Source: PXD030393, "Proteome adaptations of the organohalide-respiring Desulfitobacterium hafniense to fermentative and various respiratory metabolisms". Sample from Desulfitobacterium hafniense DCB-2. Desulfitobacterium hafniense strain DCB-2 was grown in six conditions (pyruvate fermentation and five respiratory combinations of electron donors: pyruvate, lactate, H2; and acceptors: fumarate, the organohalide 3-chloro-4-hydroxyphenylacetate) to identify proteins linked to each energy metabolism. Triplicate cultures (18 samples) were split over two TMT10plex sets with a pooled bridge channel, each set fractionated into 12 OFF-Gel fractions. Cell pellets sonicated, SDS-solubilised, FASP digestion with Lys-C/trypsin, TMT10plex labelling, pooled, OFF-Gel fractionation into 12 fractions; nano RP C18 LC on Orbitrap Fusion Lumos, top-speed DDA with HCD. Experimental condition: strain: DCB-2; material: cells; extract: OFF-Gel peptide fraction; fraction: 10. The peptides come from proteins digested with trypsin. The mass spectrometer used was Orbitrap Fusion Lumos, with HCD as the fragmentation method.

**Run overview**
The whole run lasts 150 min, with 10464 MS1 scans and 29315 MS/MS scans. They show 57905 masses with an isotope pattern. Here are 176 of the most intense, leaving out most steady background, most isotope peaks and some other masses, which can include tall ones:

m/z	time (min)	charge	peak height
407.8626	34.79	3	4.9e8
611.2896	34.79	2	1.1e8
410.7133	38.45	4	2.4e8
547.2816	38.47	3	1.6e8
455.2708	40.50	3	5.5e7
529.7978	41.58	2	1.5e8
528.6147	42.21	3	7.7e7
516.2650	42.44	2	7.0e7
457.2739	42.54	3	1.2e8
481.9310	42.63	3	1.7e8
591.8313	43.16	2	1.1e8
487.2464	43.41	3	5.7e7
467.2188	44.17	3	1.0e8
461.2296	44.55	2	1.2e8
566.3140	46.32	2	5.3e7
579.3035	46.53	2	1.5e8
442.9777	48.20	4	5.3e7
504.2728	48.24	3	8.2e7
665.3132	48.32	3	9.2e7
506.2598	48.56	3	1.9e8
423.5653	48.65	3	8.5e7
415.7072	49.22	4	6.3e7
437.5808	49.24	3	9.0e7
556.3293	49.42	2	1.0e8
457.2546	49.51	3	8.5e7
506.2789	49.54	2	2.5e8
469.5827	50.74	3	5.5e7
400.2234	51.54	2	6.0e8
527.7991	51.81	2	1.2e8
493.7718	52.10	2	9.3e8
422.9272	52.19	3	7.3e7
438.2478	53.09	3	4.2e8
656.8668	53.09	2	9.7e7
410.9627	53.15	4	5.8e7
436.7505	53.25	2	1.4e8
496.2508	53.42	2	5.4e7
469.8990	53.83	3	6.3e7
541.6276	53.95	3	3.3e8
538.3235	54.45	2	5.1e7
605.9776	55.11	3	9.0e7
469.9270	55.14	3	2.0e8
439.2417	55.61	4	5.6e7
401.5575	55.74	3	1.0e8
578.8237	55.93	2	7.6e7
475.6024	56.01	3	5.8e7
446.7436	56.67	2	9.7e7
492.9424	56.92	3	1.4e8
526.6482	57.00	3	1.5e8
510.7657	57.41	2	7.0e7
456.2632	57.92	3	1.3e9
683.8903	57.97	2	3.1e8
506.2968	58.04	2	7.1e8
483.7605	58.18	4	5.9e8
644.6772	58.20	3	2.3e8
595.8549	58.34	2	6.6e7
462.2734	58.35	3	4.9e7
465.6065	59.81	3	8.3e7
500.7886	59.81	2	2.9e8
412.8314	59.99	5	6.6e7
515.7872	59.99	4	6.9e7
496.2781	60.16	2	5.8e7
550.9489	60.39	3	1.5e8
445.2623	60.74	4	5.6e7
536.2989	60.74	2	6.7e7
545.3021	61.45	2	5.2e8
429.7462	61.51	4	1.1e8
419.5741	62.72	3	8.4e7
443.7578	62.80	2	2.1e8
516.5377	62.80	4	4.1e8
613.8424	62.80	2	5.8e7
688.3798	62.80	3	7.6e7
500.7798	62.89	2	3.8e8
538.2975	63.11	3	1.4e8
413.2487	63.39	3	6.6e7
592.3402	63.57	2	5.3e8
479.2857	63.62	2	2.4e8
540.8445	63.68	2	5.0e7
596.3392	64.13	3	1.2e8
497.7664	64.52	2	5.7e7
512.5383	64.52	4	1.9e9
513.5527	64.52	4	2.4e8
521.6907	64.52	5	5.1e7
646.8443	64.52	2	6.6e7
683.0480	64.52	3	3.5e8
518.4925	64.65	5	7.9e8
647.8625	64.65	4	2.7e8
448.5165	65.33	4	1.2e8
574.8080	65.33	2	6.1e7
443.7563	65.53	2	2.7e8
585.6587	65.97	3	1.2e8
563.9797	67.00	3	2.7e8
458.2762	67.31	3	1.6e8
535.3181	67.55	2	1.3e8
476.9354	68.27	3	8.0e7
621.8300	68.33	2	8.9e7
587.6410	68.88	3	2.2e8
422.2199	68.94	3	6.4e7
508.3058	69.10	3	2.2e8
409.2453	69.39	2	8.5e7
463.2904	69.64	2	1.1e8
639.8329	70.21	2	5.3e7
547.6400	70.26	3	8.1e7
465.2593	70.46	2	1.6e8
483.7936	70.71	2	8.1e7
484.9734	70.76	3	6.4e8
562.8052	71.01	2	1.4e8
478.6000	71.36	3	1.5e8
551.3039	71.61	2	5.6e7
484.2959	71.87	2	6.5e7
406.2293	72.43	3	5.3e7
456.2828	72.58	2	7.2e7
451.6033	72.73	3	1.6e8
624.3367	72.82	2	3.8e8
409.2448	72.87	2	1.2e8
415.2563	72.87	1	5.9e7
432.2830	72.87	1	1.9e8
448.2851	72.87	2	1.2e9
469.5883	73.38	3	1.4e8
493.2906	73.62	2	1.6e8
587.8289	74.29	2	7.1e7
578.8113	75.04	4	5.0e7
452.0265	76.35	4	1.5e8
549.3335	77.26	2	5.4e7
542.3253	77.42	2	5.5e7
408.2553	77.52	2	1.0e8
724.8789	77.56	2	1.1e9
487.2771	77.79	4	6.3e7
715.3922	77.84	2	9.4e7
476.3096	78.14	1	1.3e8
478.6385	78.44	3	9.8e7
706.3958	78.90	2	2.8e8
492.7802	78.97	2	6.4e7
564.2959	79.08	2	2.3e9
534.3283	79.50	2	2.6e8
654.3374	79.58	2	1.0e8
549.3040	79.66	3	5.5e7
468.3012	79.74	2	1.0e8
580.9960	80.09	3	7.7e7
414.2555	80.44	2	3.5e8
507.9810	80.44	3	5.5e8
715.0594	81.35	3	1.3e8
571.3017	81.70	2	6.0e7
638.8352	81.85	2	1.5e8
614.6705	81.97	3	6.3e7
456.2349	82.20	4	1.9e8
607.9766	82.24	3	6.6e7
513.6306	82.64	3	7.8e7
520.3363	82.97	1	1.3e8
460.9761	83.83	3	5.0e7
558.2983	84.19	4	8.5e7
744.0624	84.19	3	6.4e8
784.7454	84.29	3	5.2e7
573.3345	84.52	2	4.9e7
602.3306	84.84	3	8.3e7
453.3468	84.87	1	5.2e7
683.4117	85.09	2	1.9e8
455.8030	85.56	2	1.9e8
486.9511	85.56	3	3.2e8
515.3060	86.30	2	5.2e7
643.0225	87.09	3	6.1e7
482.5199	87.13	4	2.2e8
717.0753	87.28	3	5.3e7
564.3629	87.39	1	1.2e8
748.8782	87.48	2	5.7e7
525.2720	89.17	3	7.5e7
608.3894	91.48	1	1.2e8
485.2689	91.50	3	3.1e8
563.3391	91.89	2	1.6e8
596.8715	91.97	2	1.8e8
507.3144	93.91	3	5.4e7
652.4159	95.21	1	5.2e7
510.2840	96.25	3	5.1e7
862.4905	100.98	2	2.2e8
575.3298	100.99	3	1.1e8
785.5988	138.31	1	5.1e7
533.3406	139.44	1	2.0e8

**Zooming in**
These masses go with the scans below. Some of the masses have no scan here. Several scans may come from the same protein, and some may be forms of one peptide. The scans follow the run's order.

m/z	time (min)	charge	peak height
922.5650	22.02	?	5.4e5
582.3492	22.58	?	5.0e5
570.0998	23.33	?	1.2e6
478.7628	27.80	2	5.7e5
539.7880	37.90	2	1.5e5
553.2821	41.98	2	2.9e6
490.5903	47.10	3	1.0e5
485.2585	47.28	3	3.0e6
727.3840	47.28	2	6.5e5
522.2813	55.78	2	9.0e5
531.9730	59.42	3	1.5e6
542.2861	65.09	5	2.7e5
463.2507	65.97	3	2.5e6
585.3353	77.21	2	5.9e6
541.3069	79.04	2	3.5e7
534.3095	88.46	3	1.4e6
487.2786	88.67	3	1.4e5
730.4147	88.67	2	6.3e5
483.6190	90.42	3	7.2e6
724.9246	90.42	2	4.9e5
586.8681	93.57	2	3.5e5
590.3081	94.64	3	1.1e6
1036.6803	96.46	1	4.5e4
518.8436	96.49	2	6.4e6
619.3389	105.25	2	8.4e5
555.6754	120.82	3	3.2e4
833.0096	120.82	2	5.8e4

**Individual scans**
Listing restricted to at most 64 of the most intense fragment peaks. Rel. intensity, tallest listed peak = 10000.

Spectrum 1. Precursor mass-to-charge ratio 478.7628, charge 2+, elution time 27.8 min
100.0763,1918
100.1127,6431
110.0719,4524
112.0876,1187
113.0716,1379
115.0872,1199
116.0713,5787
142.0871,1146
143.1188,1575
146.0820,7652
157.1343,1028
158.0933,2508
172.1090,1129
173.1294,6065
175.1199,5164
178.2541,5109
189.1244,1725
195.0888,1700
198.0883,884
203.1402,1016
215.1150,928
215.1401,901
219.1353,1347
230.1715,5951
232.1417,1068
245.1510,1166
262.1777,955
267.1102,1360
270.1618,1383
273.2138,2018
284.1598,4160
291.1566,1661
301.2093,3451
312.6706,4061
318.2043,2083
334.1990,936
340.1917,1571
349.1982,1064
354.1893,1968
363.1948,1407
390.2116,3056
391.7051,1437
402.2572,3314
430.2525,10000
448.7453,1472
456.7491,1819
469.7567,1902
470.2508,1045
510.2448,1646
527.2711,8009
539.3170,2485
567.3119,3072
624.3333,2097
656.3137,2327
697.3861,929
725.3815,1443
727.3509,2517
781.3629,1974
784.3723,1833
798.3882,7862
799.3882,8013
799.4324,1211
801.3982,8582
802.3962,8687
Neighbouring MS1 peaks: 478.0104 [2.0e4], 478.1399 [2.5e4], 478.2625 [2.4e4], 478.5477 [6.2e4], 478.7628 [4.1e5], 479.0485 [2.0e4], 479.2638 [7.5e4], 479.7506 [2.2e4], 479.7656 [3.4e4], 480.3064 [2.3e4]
Peptide matches:
- [TMT6plex]-AEHGTGR | 0.98
Protein: D-lactate dehydrogenase (cytochrome) (Dhaf_3228, B8G1J4)
Assignments: b2 430.2525, y5 527.2711, cleaved tag 230.1715, y1 175.1199, imm(H) 110.0719, b4^2 312.6706, b1 301.2093, a2 402.2572, b3 567.3119, y4 390.2116, y1-17 158.0933, a3 539.3170, y6 656.3137, b4 624.3333, a1 273.2138, b5-18^2 354.1893, prec-18^2 469.7567, y5-17 510.2448, b5 725.3815, b6^2 391.7051, b5^2 363.1948, imm(R-17) 112.0876, y2 232.1417, prec-17^2 470.2508, a5 697.3861, y2-17 215.1150

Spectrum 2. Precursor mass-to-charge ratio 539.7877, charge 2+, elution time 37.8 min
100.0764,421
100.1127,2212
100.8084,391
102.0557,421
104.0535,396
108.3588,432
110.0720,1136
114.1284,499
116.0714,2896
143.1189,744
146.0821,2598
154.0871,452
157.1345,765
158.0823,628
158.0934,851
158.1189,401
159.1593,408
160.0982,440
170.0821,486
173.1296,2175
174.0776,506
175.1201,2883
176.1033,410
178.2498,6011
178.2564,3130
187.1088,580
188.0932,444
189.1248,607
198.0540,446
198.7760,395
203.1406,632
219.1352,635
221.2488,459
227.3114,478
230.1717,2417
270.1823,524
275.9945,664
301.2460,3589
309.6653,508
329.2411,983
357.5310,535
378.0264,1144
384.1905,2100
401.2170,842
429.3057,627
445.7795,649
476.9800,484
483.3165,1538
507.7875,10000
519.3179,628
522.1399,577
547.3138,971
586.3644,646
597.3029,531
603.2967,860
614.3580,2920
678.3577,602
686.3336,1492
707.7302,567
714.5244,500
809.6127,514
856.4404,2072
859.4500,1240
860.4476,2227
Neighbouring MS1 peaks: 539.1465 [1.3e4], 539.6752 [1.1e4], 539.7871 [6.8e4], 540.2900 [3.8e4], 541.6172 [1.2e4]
Peptide matches:
- [TMT6plex]-VM[Oxidation]AMPER | 0.98
Protein: Electron transfer flavoprotein alpha/beta-subunit (Dhaf_2775, B8FX80)
Assignments: prec-64^2 507.7875, a1 301.2460, b4-64 614.3580, y1 175.1201, cleaved tag 230.1717, y3-17 384.1905, b3-64 483.3165, y6-64 686.3336, b1 329.2411, b3 547.3138, y5 603.2967, y1-17 158.0934, y3 401.2170, a3 519.3179, b4 678.3577, imm(E) 102.0557, imm(M) 104.0535

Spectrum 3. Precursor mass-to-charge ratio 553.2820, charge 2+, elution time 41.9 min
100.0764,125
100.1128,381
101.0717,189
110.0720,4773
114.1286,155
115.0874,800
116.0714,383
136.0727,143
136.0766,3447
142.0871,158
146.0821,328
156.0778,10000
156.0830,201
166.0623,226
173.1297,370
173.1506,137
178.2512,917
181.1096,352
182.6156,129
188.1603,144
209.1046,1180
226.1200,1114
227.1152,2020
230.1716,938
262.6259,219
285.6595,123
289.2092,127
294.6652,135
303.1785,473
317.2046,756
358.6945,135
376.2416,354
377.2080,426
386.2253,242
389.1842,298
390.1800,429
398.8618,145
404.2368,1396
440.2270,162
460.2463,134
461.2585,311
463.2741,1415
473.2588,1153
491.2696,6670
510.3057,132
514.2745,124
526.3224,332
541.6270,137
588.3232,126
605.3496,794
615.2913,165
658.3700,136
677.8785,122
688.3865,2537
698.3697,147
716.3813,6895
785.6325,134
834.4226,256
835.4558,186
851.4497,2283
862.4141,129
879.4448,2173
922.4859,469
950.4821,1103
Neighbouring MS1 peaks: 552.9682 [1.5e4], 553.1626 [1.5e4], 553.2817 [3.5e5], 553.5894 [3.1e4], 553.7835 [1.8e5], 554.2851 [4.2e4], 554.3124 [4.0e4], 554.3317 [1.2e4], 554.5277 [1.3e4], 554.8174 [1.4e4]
Peptide matches:
- [TMT6plex]-SSSPQYAH | 0.99
Protein: site-specific DNA-methyltransferase (adenine-specific) (Dhaf_3954, B8FSH9)
Assignments: y1 156.0778, b5 716.3813, b3 491.2696, imm(H) 110.0720, imm(Y) 136.0766, a5 688.3865, a6 851.4497, b6 879.4448, y2 227.1152, a3 463.2741, b2 404.2368, y2-18 209.1046, b3-18 473.2588, internal-PQ 226.1200, b7 950.4821, cleaved tag 230.1716, b1 317.2046, a7 922.4859, y3 390.1800, a2 376.2416, internal-PQY 389.1842, b2-18 386.2253, imm(Q) 101.0717, y5 615.2913, b5-18 698.3697, b6-17 862.4141, a1 289.2092, b4 588.3232

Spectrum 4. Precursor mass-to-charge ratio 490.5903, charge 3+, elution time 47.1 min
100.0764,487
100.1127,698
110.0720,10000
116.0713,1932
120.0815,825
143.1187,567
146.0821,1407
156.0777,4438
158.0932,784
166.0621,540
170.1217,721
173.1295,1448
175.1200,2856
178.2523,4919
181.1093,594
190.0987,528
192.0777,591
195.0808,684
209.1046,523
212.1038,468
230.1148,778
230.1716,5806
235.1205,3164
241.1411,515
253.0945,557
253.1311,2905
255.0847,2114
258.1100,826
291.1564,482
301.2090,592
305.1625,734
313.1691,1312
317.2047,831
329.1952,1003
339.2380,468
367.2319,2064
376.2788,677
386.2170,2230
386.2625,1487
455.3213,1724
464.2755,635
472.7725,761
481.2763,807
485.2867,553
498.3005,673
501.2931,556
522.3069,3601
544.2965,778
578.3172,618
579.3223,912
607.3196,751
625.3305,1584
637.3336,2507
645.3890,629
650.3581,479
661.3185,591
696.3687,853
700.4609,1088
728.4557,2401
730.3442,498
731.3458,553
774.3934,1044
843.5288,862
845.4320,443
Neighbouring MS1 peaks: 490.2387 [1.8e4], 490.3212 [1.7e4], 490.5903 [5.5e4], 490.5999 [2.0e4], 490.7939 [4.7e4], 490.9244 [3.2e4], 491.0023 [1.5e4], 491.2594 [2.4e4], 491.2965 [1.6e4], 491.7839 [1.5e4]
Peptide matches: no peptide assigned

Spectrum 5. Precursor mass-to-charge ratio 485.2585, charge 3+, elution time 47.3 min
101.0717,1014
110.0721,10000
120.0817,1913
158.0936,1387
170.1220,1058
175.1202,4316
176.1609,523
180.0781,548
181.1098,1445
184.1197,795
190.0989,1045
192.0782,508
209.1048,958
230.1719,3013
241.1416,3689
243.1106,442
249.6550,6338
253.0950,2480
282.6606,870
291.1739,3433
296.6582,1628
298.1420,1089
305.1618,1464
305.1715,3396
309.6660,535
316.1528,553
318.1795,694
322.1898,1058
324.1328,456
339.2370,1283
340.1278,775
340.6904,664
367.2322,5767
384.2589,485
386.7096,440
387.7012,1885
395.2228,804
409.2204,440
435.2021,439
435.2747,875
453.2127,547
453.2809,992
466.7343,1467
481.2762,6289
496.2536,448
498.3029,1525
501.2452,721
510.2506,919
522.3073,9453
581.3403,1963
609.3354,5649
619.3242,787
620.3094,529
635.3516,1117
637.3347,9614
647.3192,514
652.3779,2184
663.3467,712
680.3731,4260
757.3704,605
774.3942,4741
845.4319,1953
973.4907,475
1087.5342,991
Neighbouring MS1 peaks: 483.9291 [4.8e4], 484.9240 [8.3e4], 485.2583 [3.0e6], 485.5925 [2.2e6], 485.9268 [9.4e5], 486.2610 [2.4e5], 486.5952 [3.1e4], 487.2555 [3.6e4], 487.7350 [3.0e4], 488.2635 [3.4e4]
Peptide matches:
- [TMT6plex]-HNQAHDSLFR | 0.99
Protein: Transcriptional regulator, TetR family (Dhaf_2456, B8FU70)
Assignments: imm(H) 110.0721, y5 637.3347, y4 522.3073, b2 481.2762, b1 367.2322, b3 609.3354, y6 774.3942, y1 175.1202, b4 680.3731, b2^2 241.1416, b3^2 305.1715, cleaved tag 230.1719, internal-HD 253.0950, a4 652.3779, a3 581.3403, y7 845.4319, imm(F) 120.0817, y6^2 387.7012, b3-17^2 296.6582, b6^2 466.7343, y2-17 305.1618, internal-AH-28 181.1098, y1-17 158.0936, a1 339.2370, internal-DSL-18 298.1420, y2 322.1898, imm(Q) 101.0717, a2 453.2809, y9 1087.5342, internal-AH 209.1048, b7^2 510.2506, y3 435.2747, b1^2 184.1197, y5-18 619.3242, internal-HDS 340.1278, b7-18^2 501.2452, b4-17 663.3467, b4^2 340.6904, y6-17 757.3704, internal-DSL 316.1528, internal-HDSL 453.2127, y5-17 620.3094, y8 973.4907, internal-AHD 324.1328, internal-NQ 243.1106, b5^2 409.2204

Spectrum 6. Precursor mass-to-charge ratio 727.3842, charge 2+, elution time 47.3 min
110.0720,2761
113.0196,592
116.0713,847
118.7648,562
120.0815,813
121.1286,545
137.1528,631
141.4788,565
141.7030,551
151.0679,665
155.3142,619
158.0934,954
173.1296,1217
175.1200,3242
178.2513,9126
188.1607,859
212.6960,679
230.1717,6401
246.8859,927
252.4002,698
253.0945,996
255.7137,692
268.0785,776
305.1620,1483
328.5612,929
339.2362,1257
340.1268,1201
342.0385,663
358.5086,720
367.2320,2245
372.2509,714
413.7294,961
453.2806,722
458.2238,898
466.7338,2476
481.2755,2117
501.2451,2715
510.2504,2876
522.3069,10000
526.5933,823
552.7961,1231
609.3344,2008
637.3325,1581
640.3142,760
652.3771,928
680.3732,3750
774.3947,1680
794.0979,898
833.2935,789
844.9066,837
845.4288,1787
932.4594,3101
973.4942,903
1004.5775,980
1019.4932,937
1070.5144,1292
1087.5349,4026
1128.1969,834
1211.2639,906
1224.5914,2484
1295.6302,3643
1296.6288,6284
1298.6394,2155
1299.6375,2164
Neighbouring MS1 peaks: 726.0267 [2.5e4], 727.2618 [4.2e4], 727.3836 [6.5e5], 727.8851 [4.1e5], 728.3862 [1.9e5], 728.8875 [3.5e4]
Same neutral mass as scan 5, in a different charge state and at about the same time. The peaks in common include that scan's b7^2, y1, y4, y5, y6, y7, y8 and y9.
Peptide matches:
- [TMT6plex]-HNQAHDSLFR | 0.99
Protein: Transcriptional regulator, TetR family (Dhaf_2456, B8FU70)
Assignments: y4 522.3069, cleaved tag 230.1717, y9 1087.5349, b4 680.3732, y1 175.1200, b6 932.4594, b7^2 510.2504, imm(H) 110.0720, b7-18^2 501.2451, b6^2 466.7338, b1 367.2320, b2 481.2755, b3 609.3344, y7 845.4288, y6 774.3947, y5 637.3325, y2-17 305.1620, y9-17 1070.5144, a1 339.2362, internal-HDS 340.1268, internal-HD 253.0945, y1-17 158.0934, b7 1019.4932, a4 652.3771, y8 973.4942, b6-17^2 458.2238, imm(F) 120.0815, a2 453.2806

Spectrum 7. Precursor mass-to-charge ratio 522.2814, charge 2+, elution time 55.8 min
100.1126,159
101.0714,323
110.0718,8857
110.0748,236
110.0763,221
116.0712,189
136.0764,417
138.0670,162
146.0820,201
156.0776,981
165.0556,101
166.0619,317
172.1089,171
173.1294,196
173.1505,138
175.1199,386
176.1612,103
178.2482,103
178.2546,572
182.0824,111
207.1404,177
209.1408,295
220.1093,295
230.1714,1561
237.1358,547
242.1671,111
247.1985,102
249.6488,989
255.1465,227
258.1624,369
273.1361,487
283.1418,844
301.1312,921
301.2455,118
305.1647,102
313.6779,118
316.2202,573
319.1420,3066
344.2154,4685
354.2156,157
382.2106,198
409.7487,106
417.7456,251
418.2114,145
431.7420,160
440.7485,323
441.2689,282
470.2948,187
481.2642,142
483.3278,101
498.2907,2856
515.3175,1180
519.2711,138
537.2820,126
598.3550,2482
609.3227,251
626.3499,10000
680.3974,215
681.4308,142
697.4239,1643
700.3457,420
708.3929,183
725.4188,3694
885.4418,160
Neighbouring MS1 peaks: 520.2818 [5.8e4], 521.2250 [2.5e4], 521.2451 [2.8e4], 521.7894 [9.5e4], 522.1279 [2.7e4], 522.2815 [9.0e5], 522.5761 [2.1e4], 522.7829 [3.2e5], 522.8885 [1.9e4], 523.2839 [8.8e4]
Peptide matches:
- [TMT6plex]-NPGQVHY | 0.99
Protein: site-specific DNA-methyltransferase (adenine-specific) (Dhaf_3954, B8FSH9)
Assignments: b4 626.3499, imm(H) 110.0718, b1 344.2154, b5 725.4188, y2 319.1420, b3 498.2907, a4 598.3550, a5 697.4239, cleaved tag 230.1714, y2-18 301.1312, internal-PGQ 283.1418, a1 316.2202, internal-VH 237.1358, y6 700.3457, imm(Y) 136.0764, imm(Q) 101.0714, internal-VH-28 209.1408, b2 441.2689, b4-17 609.3227, internal-PGQV 382.2106, a3 470.2948, b5-17 708.3929, b6^2 431.7420, y3 418.2114, b3-17 481.2642, internal-PGQVH 519.2711, y1 182.0824

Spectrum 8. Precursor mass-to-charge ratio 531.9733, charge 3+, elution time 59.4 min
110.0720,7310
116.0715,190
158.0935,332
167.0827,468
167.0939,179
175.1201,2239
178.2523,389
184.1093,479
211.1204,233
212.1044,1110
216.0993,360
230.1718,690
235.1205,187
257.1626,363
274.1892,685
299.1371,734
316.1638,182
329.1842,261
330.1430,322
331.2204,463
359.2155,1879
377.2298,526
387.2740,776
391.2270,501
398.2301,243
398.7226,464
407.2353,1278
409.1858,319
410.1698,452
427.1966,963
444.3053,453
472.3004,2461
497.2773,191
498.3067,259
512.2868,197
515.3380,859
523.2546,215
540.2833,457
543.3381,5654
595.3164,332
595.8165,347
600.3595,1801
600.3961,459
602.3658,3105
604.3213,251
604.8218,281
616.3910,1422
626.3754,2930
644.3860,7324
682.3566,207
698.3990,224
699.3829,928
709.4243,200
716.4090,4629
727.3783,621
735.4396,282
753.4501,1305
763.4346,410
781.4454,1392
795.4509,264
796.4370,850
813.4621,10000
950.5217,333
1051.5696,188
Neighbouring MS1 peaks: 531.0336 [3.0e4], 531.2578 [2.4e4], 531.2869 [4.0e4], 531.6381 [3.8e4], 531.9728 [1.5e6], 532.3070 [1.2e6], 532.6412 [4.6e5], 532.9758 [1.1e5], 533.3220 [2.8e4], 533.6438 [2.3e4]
Peptide matches:
- [TMT6plex]-ELATHPNSQIVR | 0.99
Protein: ABC transporter related (Dhaf_1487, B8FP14)
Assignments: y7 813.4621, b4 644.3860, imm(H) 110.0720, b3 543.3381, y6 716.4090, y5 602.3658, b4-18 626.3754, b2 472.3004, y1 175.1201, b1 359.2155, a4 616.3910, b5 781.4454, a5 753.4501, y7^2 407.2353, internal-PN 212.1044, internal-PNSQ 427.1966, y6-17 699.3829, y4 515.3380, y7-17 796.4370, y3 387.2740, internal-PNS 299.1371, cleaved tag 230.1718, y2 274.1892, b5^2 391.2270, internal-PN-28 184.1093, y7-17^2 398.7226, a1 331.2204, internal-PNSQI 540.2833, a2 444.3053, b5-18 763.4346, y2-17 257.1626, internal-SQ 216.0993, b9-18^2 isotope 595.8165, y8 950.5217, y1-17 158.0935, b9-18^2 595.3164, internal-NSQ 330.1430, b9^2 isotope 604.8218, y7-18 795.4509, internal-SQI 329.1842, y4-17 498.3067, b9^2 604.3213, y7-18^2 398.2301, y6-18 698.3990, y9 1051.5696, internal-HP 235.1205

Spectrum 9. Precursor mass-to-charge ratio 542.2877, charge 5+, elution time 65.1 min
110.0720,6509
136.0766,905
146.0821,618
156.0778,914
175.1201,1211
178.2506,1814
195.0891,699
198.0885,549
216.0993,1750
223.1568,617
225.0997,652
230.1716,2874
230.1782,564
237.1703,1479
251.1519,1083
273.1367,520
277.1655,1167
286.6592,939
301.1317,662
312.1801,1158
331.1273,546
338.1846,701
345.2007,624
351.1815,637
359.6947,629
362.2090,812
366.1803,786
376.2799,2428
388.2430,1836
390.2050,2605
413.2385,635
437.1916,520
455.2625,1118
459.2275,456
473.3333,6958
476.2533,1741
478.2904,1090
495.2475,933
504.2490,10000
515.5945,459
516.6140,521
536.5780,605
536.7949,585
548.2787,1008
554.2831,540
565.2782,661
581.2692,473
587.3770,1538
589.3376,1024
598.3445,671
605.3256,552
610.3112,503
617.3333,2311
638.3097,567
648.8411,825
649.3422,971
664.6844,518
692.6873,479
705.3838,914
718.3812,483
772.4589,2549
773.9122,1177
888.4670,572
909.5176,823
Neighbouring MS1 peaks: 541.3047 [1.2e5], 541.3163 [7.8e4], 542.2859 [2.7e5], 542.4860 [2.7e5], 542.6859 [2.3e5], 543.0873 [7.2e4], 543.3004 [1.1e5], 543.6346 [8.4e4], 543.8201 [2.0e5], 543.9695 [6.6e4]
Peptide matches:
- [TMT6plex]-C[Carbamidomethyl]NLTNTDLHLSHYHGQNPK[TMT6plex] | 0.99
Protein: HI0933 family protein (Dhaf_4030, B8FT24)
Assignments: b2 504.2490, y2 473.3333, imm(H) 110.0720, cleaved tag 230.1716, b1 390.2050, y5 772.4589, y1 376.2799, b3 617.3333, internal-TN 216.0993, a2 476.2533, y3 587.3770, y2^2 237.1703, y11^2 773.9122, y6^2 455.2625, internal-LH 251.1519, a3 589.3376, y9^2 isotope 649.3422, y10^2 705.3838, imm(Y) 136.0766, y9^2 648.8411, y6 909.5176, a1 362.2090, internal-DLH 366.1803, internal-HLS 338.1846, internal-HG 195.0891, internal-HY 301.1317, internal-SH 225.0997, internal-LH-28 223.1568, y7^2 536.7949, y8^2 605.3256, internal-TN-18 198.0885, internal-NTD 331.1273, internal-HY-28 273.1367, internal-HGQN 437.1916, b4 718.3812

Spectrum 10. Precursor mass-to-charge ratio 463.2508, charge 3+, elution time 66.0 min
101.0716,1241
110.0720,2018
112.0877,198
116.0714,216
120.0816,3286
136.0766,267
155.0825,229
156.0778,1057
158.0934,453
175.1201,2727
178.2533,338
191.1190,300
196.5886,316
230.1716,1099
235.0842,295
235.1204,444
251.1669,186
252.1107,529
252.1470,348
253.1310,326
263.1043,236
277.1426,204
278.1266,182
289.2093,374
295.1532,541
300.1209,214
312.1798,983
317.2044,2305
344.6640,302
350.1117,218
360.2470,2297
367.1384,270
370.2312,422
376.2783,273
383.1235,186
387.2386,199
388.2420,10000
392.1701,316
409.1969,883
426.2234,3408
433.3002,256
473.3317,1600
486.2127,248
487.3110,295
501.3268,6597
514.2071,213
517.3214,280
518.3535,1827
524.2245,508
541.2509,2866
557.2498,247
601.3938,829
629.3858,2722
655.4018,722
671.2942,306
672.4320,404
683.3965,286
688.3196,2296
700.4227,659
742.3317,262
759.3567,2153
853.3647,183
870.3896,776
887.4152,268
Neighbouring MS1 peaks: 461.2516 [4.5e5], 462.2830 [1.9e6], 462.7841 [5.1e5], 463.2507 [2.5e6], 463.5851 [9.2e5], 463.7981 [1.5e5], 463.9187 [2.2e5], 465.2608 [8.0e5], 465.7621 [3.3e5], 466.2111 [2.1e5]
Peptide matches:
- [TMT6plex]-SALQAFDNHR | 0.99
Protein: HI0933 family protein (Dhaf_4030, B8FT24)
Assignments: b2 388.2420, b3 501.3268, y3 426.2234, imm(F) 120.0816, y4 541.2509, y1 175.1201, b4 629.3858, b1 317.2044, a2 360.2470, y5 688.3196, y6 759.3567, imm(H) 110.0720, a3 473.3317, imm(Q) 101.0716, cleaved tag 230.1716, y2 312.1798, y3-17 409.1969, a4 601.3938, y7-17 870.3896, b5 700.4227, y2-17 295.1532, internal-NH 252.1107, y4-17 524.2245, y1-17 158.0934, b2-18 370.2312, a5 672.4320, a1 289.2093, y5-17 671.2942, y5^2 344.6640, b5-17 683.3965, internal-DNH 367.1384, y7 887.4152, y6-17 742.3317, internal-FD 263.1043, internal-FDNH 514.2071, imm(R-17) 112.0877

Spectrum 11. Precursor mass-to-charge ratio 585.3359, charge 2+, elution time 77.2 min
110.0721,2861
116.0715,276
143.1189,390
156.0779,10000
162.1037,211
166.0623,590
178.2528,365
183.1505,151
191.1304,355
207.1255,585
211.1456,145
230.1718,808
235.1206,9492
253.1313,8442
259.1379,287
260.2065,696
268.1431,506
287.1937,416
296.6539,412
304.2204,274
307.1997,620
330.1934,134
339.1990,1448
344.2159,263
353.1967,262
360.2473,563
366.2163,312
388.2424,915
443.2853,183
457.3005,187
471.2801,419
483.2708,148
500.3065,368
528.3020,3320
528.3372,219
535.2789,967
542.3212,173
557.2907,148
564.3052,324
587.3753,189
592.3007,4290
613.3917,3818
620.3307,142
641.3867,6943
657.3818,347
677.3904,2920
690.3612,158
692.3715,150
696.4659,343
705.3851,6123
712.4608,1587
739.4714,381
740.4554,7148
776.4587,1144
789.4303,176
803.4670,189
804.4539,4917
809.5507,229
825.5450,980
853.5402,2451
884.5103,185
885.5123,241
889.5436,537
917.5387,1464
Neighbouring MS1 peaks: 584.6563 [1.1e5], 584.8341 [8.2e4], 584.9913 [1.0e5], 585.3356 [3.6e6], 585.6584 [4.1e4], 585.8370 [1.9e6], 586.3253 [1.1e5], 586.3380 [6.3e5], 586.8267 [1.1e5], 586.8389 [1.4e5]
Peptide matches:
- [TMT6plex]-GTM[Oxidation]GIVLPH | 0.99
Protein: site-specific DNA-methyltransferase (adenine-specific) (Dhaf_3954, B8FSH9)
Assignments: y1 156.0779, y2-18 235.1206, y2 253.1313, b6-64 740.4554, b5-64 641.3867, b5 705.3851, b6 804.4539, b4 592.3007, b4-64 528.3020, a5 677.3904, imm(H) 110.0721, b7-64 853.5402, b7 917.5387, a6 776.4587, b3 535.2789, b2 388.2424, cleaved tag 230.1718, a2 360.2473, a7 889.5436, b3-64 471.2801, b1 287.1937, a4 564.3052, y3 366.2163, internal-LP-28 183.1505, internal-LP 211.1456

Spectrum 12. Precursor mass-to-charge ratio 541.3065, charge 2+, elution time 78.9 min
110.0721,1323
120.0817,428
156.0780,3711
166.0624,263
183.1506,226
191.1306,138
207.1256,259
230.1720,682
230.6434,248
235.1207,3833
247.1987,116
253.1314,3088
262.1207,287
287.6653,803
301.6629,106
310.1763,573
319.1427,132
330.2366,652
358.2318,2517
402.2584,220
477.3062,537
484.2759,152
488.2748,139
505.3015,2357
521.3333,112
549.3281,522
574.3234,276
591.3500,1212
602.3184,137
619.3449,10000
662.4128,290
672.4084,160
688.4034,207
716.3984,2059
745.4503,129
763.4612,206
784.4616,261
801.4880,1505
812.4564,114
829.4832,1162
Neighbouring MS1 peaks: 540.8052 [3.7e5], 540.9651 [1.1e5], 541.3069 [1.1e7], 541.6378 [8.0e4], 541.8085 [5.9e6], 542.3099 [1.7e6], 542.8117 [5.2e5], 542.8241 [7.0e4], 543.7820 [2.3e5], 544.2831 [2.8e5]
Peptide matches:
- [TMT6plex]-QFNPLPH | 0.99
Protein: Dipeptidase (Dhaf_2770, B8FX75)
Assignments: b3 619.3449, y2-18 235.1207, y1 156.0780, y2 253.1314, b1 358.2318, b2 505.3015, b4 716.3984, a5 801.4880, imm(H) 110.0721, a3 591.3500, b5 829.4832, cleaved tag 230.1720, a1 330.2366, a2 477.3062, imm(F) 120.0817, internal-FN 262.1207, a4 688.4034, b2-17 488.2748, b3-17 602.3184, b5-17 812.4564

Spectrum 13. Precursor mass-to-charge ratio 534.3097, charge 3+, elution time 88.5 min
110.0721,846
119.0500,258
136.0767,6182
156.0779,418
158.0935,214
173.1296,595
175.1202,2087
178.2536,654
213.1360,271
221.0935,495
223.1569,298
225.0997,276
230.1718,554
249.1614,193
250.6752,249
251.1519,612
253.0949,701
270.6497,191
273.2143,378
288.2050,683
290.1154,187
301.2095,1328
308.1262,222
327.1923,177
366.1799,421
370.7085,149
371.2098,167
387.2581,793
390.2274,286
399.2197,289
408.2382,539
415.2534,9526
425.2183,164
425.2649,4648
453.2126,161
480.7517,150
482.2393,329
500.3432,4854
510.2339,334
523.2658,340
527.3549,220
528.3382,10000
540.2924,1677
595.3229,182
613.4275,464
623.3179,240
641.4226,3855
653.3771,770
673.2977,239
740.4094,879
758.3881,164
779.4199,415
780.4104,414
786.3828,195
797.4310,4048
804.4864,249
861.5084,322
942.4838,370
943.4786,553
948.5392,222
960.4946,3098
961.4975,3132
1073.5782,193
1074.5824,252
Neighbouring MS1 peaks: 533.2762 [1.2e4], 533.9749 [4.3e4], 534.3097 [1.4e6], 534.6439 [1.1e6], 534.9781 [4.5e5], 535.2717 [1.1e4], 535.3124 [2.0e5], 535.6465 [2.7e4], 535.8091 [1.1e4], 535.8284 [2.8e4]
Peptide matches:
- [TMT6plex]-ANILYGSIDHLR | 0.99
Protein: ABC transporter related (Dhaf_1487, B8FP14)
Assignments: b3 528.3382, b2 415.2534, imm(Y) 136.0767, a3 500.3432, y3 425.2649, y7 797.4310, b4 641.4226, y8 isotope 961.4975, y8 960.4946, y1 175.1202, y4 540.2924, b1 301.2095, y6 740.4094, imm(H) 110.0721, a2 387.2581, y5 653.3771, internal-DH 253.0949, y2 288.2050, internal-HL 251.1519, cleaved tag 230.1718, y3-17 408.2382, internal-YG 221.0935, a4 613.4275, internal-IDH 366.1799, y7-18 779.4199, y7-17 780.4104, a1 273.2143, y8-18 942.4838, y4-17 523.2658, b6 861.5084, internal-HL-28 223.1569, y7^2 399.2197, internal-DH-28 225.0997, y3^2 213.1360, y9 isotope 1074.5824, b5 804.4864, internal-YGS 308.1262, b7 948.5392, y1-17 158.0935, y9 1073.5782, y4^2 270.6497, internal-YGS-18 290.1154, y5^2 327.1923, internal-SIDH 453.2126, y8^2 480.7517, y6^2 370.7085

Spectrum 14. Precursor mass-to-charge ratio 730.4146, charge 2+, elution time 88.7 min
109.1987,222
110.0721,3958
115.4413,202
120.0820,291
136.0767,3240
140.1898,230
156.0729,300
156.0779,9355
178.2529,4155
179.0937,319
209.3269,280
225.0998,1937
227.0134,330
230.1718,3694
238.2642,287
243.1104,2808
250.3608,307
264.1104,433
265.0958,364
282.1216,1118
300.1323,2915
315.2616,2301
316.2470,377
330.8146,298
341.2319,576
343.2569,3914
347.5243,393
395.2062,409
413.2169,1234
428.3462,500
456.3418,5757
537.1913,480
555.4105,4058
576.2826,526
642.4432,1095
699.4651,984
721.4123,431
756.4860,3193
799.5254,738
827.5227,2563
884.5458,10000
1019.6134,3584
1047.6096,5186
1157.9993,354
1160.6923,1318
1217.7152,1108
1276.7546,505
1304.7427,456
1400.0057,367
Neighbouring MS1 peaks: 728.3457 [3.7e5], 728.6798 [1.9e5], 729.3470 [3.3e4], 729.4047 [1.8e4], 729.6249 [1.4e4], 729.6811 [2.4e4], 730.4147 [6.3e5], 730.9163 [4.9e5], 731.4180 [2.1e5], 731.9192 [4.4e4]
Peptide matches:
- [TMT6plex]-ILVSGGAGYIGSH | 0.99
Protein: UDP-glucose 4-epimerase (Dhaf_4455, B8FVQ7)
Assignments: b8 884.5458, y1 156.0779, b2 456.3418, b9 1047.6096, b3 555.4105, imm(H) 110.0721, b1 343.2569, cleaved tag 230.1718, a9 1019.6134, imm(Y) 136.0767, b6 756.4860, y3 300.1323, y2 243.1104, b7 827.5227, a1 315.2616, y2-18 225.0998, b10 1160.6923, y4 413.2169, y3-18 282.1216, b11 1217.7152, b4 642.4432, b5 699.4651, a7 799.5254, y5 576.2826, a12 1276.7546, a2 428.3462, b12 1304.7427, prec-18^2 721.4123, y4-18 395.2062

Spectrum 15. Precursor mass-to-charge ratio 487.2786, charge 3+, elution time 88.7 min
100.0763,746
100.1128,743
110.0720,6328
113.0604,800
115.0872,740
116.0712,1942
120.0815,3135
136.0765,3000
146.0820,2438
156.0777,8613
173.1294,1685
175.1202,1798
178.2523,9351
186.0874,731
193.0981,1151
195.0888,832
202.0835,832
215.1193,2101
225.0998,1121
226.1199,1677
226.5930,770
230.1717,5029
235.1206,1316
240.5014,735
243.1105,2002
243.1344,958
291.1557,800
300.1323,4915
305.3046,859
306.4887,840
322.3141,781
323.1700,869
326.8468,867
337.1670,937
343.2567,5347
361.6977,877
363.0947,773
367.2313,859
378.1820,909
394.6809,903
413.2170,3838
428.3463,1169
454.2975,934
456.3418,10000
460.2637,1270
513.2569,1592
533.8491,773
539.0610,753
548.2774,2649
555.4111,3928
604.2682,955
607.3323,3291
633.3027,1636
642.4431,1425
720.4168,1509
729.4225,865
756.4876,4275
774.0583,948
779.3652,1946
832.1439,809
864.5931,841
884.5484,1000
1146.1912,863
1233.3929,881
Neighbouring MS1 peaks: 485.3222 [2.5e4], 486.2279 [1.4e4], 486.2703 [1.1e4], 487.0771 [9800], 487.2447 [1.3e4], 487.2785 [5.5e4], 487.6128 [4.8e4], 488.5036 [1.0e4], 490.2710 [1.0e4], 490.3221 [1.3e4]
Same neutral mass as scan 14, at another charge and at about the same time. The peaks in common include that scan's b3, b4, b6, b8, y1, y2, y3 and y4.
Peptide matches:
- [TMT6plex]-ILVSGGAGYIGSH | 0.99
Protein: UDP-glucose 4-epimerase (Dhaf_4455, B8FVQ7)
Assignments: b2 456.3418, y1 156.0777, imm(H) 110.0720, b1 343.2567, cleaved tag 230.1717, y3 300.1323, b6 756.4876, b3 555.4111, y4 413.2170, imm(Y) 136.0765, y2 243.1105, y6 633.3027, b4 642.4431, a2 428.3463, y2-18 225.0998, b8 884.5484, internal-SGG 202.0835, internal-GGA 186.0874

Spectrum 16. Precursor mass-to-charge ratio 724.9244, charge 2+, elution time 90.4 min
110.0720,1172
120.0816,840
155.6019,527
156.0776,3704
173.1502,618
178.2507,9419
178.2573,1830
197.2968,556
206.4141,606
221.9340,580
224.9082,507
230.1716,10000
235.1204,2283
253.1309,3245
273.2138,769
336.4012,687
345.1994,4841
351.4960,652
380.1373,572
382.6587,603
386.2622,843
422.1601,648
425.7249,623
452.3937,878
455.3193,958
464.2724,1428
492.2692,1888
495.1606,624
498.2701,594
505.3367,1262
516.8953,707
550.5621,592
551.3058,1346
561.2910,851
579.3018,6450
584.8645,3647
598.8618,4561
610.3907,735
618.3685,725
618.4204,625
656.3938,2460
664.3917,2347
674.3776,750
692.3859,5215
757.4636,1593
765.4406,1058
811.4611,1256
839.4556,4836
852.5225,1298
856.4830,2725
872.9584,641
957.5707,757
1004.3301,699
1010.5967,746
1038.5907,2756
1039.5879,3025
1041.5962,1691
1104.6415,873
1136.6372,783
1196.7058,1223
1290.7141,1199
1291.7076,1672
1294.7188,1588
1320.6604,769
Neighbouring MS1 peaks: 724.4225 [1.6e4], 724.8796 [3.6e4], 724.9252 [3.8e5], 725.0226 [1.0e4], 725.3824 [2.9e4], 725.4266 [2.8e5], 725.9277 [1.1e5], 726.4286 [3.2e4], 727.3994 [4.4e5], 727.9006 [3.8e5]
Peptide matches:
- [TMT6plex]-DFSIFK[TMT6plex]PH | 0.99
Protein: Metal-dependent carboxypeptidase (Dhaf_2889, B8FXJ3)
Assignments: cleaved tag 230.1716, b3 579.3018, b4 692.3859, b1 345.1994, b5 839.4556, b6^2 598.8618, y1 156.0776, y2 253.1309, a4 664.3917, y2-18 235.1204, b2 492.2692, y4 757.4636, a2 464.2724, a3 551.3058, a5 811.4611, b6 1196.7058, imm(H) 110.0720, y7 1104.6415, b3-18 561.2910, imm(F) 120.0816, y6 957.5707, b4-18 674.3776, y3 610.3907, internal-IFK[TMT6plex] 618.4204

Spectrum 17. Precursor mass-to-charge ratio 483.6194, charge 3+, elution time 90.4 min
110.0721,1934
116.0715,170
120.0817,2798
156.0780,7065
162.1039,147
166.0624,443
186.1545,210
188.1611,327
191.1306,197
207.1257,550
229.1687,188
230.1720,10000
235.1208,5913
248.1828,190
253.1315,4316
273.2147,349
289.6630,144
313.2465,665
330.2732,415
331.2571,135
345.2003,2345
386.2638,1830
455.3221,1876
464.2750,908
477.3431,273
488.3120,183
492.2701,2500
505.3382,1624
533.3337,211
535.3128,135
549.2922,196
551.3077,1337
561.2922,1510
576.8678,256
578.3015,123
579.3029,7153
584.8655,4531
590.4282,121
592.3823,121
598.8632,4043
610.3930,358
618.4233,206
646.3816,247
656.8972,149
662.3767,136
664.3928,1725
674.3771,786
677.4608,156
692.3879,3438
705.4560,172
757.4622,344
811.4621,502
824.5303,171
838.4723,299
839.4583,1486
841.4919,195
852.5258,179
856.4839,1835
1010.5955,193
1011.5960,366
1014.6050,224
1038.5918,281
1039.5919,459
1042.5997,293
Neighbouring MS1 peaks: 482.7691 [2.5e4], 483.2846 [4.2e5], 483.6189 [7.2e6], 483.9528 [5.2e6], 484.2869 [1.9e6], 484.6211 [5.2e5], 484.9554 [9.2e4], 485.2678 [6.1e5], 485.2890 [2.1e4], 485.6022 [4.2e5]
Same neutral mass as scan 16, at another charge and at about the same time. Recurring here: scan 16's b3, b4, b5, b6^2, y1, y2, y3 and y4.
Peptide matches:
- [TMT6plex]-DFSIFK[TMT6plex]PH | 0.99
Protein: Metal-dependent carboxypeptidase (Dhaf_2889, B8FXJ3)
Assignments: cleaved tag 230.1720, b3 579.3029, y1 156.0780, y2-18 235.1208, y2 253.1315, b6^2 598.8632, b4 692.3879, imm(F) 120.0817, b2 492.2701, b1 345.2003, imm(H) 110.0721, internal-K[TMT6plex]P 455.3221, a4 664.3928, internal-FK[TMT6plex] 505.3382, b3-18 561.2922, b5 839.4583, a3 551.3077, a2 464.2750, b4-18 674.3771, a5 811.4621, y3 610.3930, y4 757.4622, internal-FK[TMT6plex]-28 477.3431, internal-IFK[TMT6plex] 618.4233, internal-SIFK[TMT6plex] 705.4560, y3-18 592.3823

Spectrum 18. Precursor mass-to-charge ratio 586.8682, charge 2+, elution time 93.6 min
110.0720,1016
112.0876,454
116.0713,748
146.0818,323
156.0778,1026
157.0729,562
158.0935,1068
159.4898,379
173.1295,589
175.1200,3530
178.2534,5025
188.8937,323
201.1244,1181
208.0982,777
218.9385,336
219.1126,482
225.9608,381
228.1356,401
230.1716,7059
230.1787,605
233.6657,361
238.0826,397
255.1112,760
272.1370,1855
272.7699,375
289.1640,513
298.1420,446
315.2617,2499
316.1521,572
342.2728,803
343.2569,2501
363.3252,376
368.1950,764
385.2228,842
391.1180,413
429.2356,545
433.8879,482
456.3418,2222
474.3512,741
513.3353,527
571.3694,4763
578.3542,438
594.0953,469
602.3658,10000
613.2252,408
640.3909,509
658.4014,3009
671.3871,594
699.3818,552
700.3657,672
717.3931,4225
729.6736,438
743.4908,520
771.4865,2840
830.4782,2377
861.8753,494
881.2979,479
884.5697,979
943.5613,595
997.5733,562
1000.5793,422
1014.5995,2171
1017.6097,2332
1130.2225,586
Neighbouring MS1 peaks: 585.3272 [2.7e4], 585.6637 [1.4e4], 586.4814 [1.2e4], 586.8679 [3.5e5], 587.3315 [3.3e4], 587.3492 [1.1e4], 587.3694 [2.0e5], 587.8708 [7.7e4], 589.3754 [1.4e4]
Peptide matches:
- [TMT6plex]-ILN[Deamidated]SLLNR | 0.99
Protein: Rubredoxin-type Fe(Cys)4 protein (Dhaf_2234, B8FSQ6)
Assignments: y5 602.3658, cleaved tag 230.1716, b3 571.3694, y6 717.3931, y1 175.1200, b4 658.4014, b5 771.4865, b1 343.2569, a1 315.2617, y7 830.4782, b2 456.3418, y2-17 272.1370, internal-SL 201.1244, y1-17 158.0935, b6 884.5697, y3-17 385.2228, y6-17 700.3657, internal-SL-28 173.1295, internal-LN[Deamidated]S 316.1521, y6-18 699.3818, internal-LN[Deamidated]SL 429.2356, a5 743.4908, y2 289.1640, b4-18 640.3909, imm(R-17) 112.0876, internal-LN[Deamidated]S-18 298.1420, prec-17^2 578.3542, internal-LN 228.1356

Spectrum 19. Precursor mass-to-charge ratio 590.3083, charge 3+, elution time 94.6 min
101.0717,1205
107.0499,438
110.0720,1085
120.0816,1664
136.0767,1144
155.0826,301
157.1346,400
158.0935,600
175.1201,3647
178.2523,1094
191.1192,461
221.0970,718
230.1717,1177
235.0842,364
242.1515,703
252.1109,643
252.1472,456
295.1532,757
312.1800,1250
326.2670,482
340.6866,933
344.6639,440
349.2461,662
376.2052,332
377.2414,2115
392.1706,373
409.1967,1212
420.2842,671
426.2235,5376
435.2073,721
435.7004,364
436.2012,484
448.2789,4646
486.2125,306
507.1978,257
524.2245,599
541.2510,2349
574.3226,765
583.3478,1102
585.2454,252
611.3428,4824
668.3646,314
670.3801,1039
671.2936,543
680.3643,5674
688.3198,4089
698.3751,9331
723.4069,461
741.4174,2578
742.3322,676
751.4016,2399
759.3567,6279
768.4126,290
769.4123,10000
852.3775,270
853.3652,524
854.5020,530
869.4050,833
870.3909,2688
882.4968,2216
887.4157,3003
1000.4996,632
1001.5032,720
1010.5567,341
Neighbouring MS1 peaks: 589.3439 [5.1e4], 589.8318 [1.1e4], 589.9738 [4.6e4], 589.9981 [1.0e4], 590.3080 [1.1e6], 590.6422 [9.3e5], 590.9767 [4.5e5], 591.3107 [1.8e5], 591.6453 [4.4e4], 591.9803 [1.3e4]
Against scan 10, this peptide measures about 381.17 Da heavier. The peaks in common include scan 10's y1, y2, y3, y4, y5, y5^2, y6 and y7. Shifted by that mass: that scan's b1 to 698.3751 (b4 here), b2 to 769.4123 (b5 here), b3 to 882.4968 (b6 here), b4 to 1010.5567 (b7 here).
Peptide matches:
- [TMT6plex]-FAYSALQAFDNHR | 0.99
Protein: HI0933 family protein (Dhaf_4030, B8FT24)
Assignments: b5 769.4123, b4 698.3751, y6 759.3567, b4-18 680.3643, y3 426.2235, b3 611.3428, b2 448.2789, y5 688.3198, y1 175.1201, y7 887.4157, y7-17 870.3909, a5 741.4174, b5-18 751.4016, y4 541.2510, b6 882.4968, b1 377.2414, imm(F) 120.0816, y2 312.1800, y3-17 409.1967, imm(Q) 101.0717, cleaved tag 230.1717, imm(Y) 136.0767, a3 583.3478, imm(H) 110.0720, a4 670.3801, y7-18 869.4050, y2-17 295.1532, y7-18^2 435.2073, y8 isotope 1001.5032, internal-LQ 242.1515, y6-17 742.3322, a2 420.2842, a1 349.2461, internal-NH 252.1109, y8 1000.4996, y1-17 158.0935, y4-17 524.2245, y5-17 671.2936, a6 854.5020, y5^2 344.6639, y7-17^2 435.7004, b7 1010.5567

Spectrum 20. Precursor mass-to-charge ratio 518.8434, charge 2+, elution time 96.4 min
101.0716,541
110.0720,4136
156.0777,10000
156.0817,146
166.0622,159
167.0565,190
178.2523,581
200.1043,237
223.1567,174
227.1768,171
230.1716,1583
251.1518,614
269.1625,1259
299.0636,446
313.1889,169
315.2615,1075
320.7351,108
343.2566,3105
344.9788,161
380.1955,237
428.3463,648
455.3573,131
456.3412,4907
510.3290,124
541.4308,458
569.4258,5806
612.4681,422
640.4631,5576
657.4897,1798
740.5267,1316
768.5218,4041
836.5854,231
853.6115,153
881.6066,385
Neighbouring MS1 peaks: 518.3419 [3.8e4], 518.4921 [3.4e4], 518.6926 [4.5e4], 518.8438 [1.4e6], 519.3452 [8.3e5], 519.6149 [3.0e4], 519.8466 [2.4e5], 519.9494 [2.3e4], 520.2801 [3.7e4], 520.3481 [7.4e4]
Peptide matches:
- [TMT6plex]-LILAQLH | 0.99
Protein: N-acetyltransferase (Dhaf_1571, B8FP96)
Assignments: y1 156.0777, b3 569.4258, b4 640.4631, b2 456.3412, imm(H) 110.0720, b5 768.5218, b1 343.2566, cleaved tag 230.1716, a5 740.5267, y2 269.1625, a1 315.2615, a2 428.3463, y2-18 251.1518, imm(Q) 101.0716, a3 541.4308, a4 612.4681, b6 881.6066, internal-AQ 200.1043, y3-17 380.1955, internal-IL 227.1768, internal-LAQ 313.1889, a6 853.6115, prec-17^2 510.3290

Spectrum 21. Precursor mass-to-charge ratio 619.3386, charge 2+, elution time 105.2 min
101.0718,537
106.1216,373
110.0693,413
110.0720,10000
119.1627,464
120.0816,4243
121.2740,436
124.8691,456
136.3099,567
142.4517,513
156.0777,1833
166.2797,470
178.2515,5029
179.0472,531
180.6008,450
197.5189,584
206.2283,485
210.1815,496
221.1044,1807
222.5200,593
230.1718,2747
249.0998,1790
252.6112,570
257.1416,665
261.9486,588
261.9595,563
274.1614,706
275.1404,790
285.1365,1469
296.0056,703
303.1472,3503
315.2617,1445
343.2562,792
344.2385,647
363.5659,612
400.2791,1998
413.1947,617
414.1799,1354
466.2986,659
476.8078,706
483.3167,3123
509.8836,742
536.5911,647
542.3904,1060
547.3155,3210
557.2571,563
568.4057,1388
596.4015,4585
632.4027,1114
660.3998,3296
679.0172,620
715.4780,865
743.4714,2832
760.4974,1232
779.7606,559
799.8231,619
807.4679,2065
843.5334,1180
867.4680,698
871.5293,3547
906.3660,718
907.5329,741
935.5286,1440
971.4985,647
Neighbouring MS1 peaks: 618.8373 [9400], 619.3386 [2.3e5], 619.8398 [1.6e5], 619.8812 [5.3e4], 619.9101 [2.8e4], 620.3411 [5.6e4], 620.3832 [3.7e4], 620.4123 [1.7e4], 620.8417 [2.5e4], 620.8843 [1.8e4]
Peptide matches:
- [TMT6plex]-IGM[Oxidation]IFQHF | 0.99
Protein: ABC transporter related (Dhaf_1487, B8FP14)
Assignments: imm(H) 110.0720, b4-64 596.4015, imm(F) 120.0816, b6-64 871.5293, y2 303.1472, b4 660.3998, b3 547.3155, b3-64 483.3167, b5-64 743.4714, cleaved tag 230.1718, b5 807.4679, b2 400.2791, y2-18 285.1365, a1 315.2617, b6 935.5286, y3-17 414.1799, a4 632.4027, b1 343.2562, a6 907.5329, y3-18 413.1947, imm(Q) 101.0718

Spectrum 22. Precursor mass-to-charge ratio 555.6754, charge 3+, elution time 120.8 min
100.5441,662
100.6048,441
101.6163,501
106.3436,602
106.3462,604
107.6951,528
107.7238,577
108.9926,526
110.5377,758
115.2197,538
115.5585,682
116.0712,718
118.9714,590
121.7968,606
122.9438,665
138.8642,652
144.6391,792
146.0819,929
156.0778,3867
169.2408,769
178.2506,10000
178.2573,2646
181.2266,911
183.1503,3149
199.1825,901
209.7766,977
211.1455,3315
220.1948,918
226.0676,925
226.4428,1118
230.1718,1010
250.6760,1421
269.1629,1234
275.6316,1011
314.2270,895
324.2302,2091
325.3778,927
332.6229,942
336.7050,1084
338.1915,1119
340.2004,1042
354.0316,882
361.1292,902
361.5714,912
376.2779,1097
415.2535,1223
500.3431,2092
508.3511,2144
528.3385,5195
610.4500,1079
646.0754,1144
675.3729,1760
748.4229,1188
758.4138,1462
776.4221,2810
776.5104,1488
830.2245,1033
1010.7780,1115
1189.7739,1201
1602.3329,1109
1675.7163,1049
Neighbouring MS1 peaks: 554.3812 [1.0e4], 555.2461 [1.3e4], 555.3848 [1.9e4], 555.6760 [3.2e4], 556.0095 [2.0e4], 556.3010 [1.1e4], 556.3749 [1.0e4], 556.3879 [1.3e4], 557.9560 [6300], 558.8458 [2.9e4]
Peptide matches:
- [TMT6plex]-QGIM[Oxidation]TLPLILALH | 0.99
Protein: Polyprenyl synthetase (Dhaf_3361, B8G2M9)
Assignments: b3 528.3385, y1 156.0778, b5 776.4221, internal-PLILA 508.3511, a3 500.3431, internal-LPL 324.2302, b4 675.3729, y7 776.5104, b5-18 758.4138, y2 269.1629, b2 415.2535, a5 748.4229, y3 340.2004, cleaved tag 230.1718

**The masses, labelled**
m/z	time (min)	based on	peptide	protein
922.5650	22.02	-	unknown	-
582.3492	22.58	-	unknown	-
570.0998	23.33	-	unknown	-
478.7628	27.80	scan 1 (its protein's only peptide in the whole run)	[TMT6plex]-AEHGTGR	D-lactate dehydrogenase (cytochrome) (B8G1J4) (rests on one peptide)
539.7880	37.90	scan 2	[TMT6plex]-VM[Oxidation]AMPER	Electron transfer flavoprotein alpha/beta-subunit (B8FX80)
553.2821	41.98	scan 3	[TMT6plex]-SSSPQYAH	site-specific DNA-methyltransferase (adenine-specific) (B8FSH9)
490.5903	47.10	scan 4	unknown	-
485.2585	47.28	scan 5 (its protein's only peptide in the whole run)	[TMT6plex]-HNQAHDSLFR	Transcriptional regulator, TetR family (B8FU70) (rests on one peptide)
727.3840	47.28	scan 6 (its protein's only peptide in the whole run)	[TMT6plex]-HNQAHDSLFR	Transcriptional regulator, TetR family (B8FU70) (rests on one peptide)
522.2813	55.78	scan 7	[TMT6plex]-NPGQVHY	site-specific DNA-methyltransferase (adenine-specific) (B8FSH9)
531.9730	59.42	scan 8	[TMT6plex]-ELATHPNSQIVR	ABC transporter related (B8FP14)
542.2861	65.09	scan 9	[TMT6plex]-C[Carbamidomethyl]NLTNTDLHLSHYHGQNPK[TMT6plex]	HI0933 family protein (B8FT24)
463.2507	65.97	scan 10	[TMT6plex]-SALQAFDNHR	HI0933 family protein (B8FT24)
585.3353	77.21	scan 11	[TMT6plex]-GTM[Oxidation]GIVLPH	site-specific DNA-methyltransferase (adenine-specific) (B8FSH9)
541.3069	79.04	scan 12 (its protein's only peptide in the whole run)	[TMT6plex]-QFNPLPH	Dipeptidase (B8FX75) (rests on one peptide)
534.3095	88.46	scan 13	[TMT6plex]-ANILYGSIDHLR	ABC transporter related (B8FP14)
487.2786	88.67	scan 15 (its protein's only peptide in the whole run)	[TMT6plex]-ILVSGGAGYIGSH	UDP-glucose 4-epimerase (B8FVQ7) (rests on one peptide)
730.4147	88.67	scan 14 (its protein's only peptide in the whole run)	[TMT6plex]-ILVSGGAGYIGSH	UDP-glucose 4-epimerase (B8FVQ7) (rests on one peptide)
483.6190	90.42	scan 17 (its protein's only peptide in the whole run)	[TMT6plex]-DFSIFK[TMT6plex]PH	Metal-dependent carboxypeptidase (B8FXJ3) (rests on one peptide)
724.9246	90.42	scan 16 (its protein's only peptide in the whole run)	[TMT6plex]-DFSIFK[TMT6plex]PH	Metal-dependent carboxypeptidase (B8FXJ3) (rests on one peptide)
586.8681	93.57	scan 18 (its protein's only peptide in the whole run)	[TMT6plex]-ILN[Deamidated]SLLNR	Rubredoxin-type Fe(Cys)4 protein (B8FSQ6) (rests on one peptide)
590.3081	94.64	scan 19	[TMT6plex]-FAYSALQAFDNHR	HI0933 family protein (B8FT24)
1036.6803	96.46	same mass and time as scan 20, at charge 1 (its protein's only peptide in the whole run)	[TMT6plex]-LILAQLH	N-acetyltransferase (B8FP96) (rests on one peptide)
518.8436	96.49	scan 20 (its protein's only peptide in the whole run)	[TMT6plex]-LILAQLH	N-acetyltransferase (B8FP96) (rests on one peptide)
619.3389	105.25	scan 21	[TMT6plex]-IGM[Oxidation]IFQHF	ABC transporter related (B8FP14)
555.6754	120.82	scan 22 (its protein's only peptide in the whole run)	[TMT6plex]-QGIM[Oxidation]TLPLILALH	Polyprenyl synthetase (B8G2M9) (rests on one peptide)
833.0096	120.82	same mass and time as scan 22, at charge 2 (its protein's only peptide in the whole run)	[TMT6plex]-QGIM[Oxidation]TLPLILALH	Polyprenyl synthetase (B8G2M9) (rests on one peptide)

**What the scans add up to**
- Scans 3, 7 and 11: 3 peptides of site-specific DNA-methyltransferase (adenine-specific) (Dhaf_3954, B8FSH9). These scans cover residues 239-245, 345-353 and 441-448 of its 525 residues.
- Scans 8, 13 and 21: 3 peptides of ABC transporter related (Dhaf_1487, B8FP14). These scans cover residues 84-91, 256-267 and 291-302 of its 340 residues.
- Scans 9, 10 and 19: 3 peptides of HI0933 family protein (Dhaf_4030, B8FT24). These scans cover residues 53-84 of its 414 residues.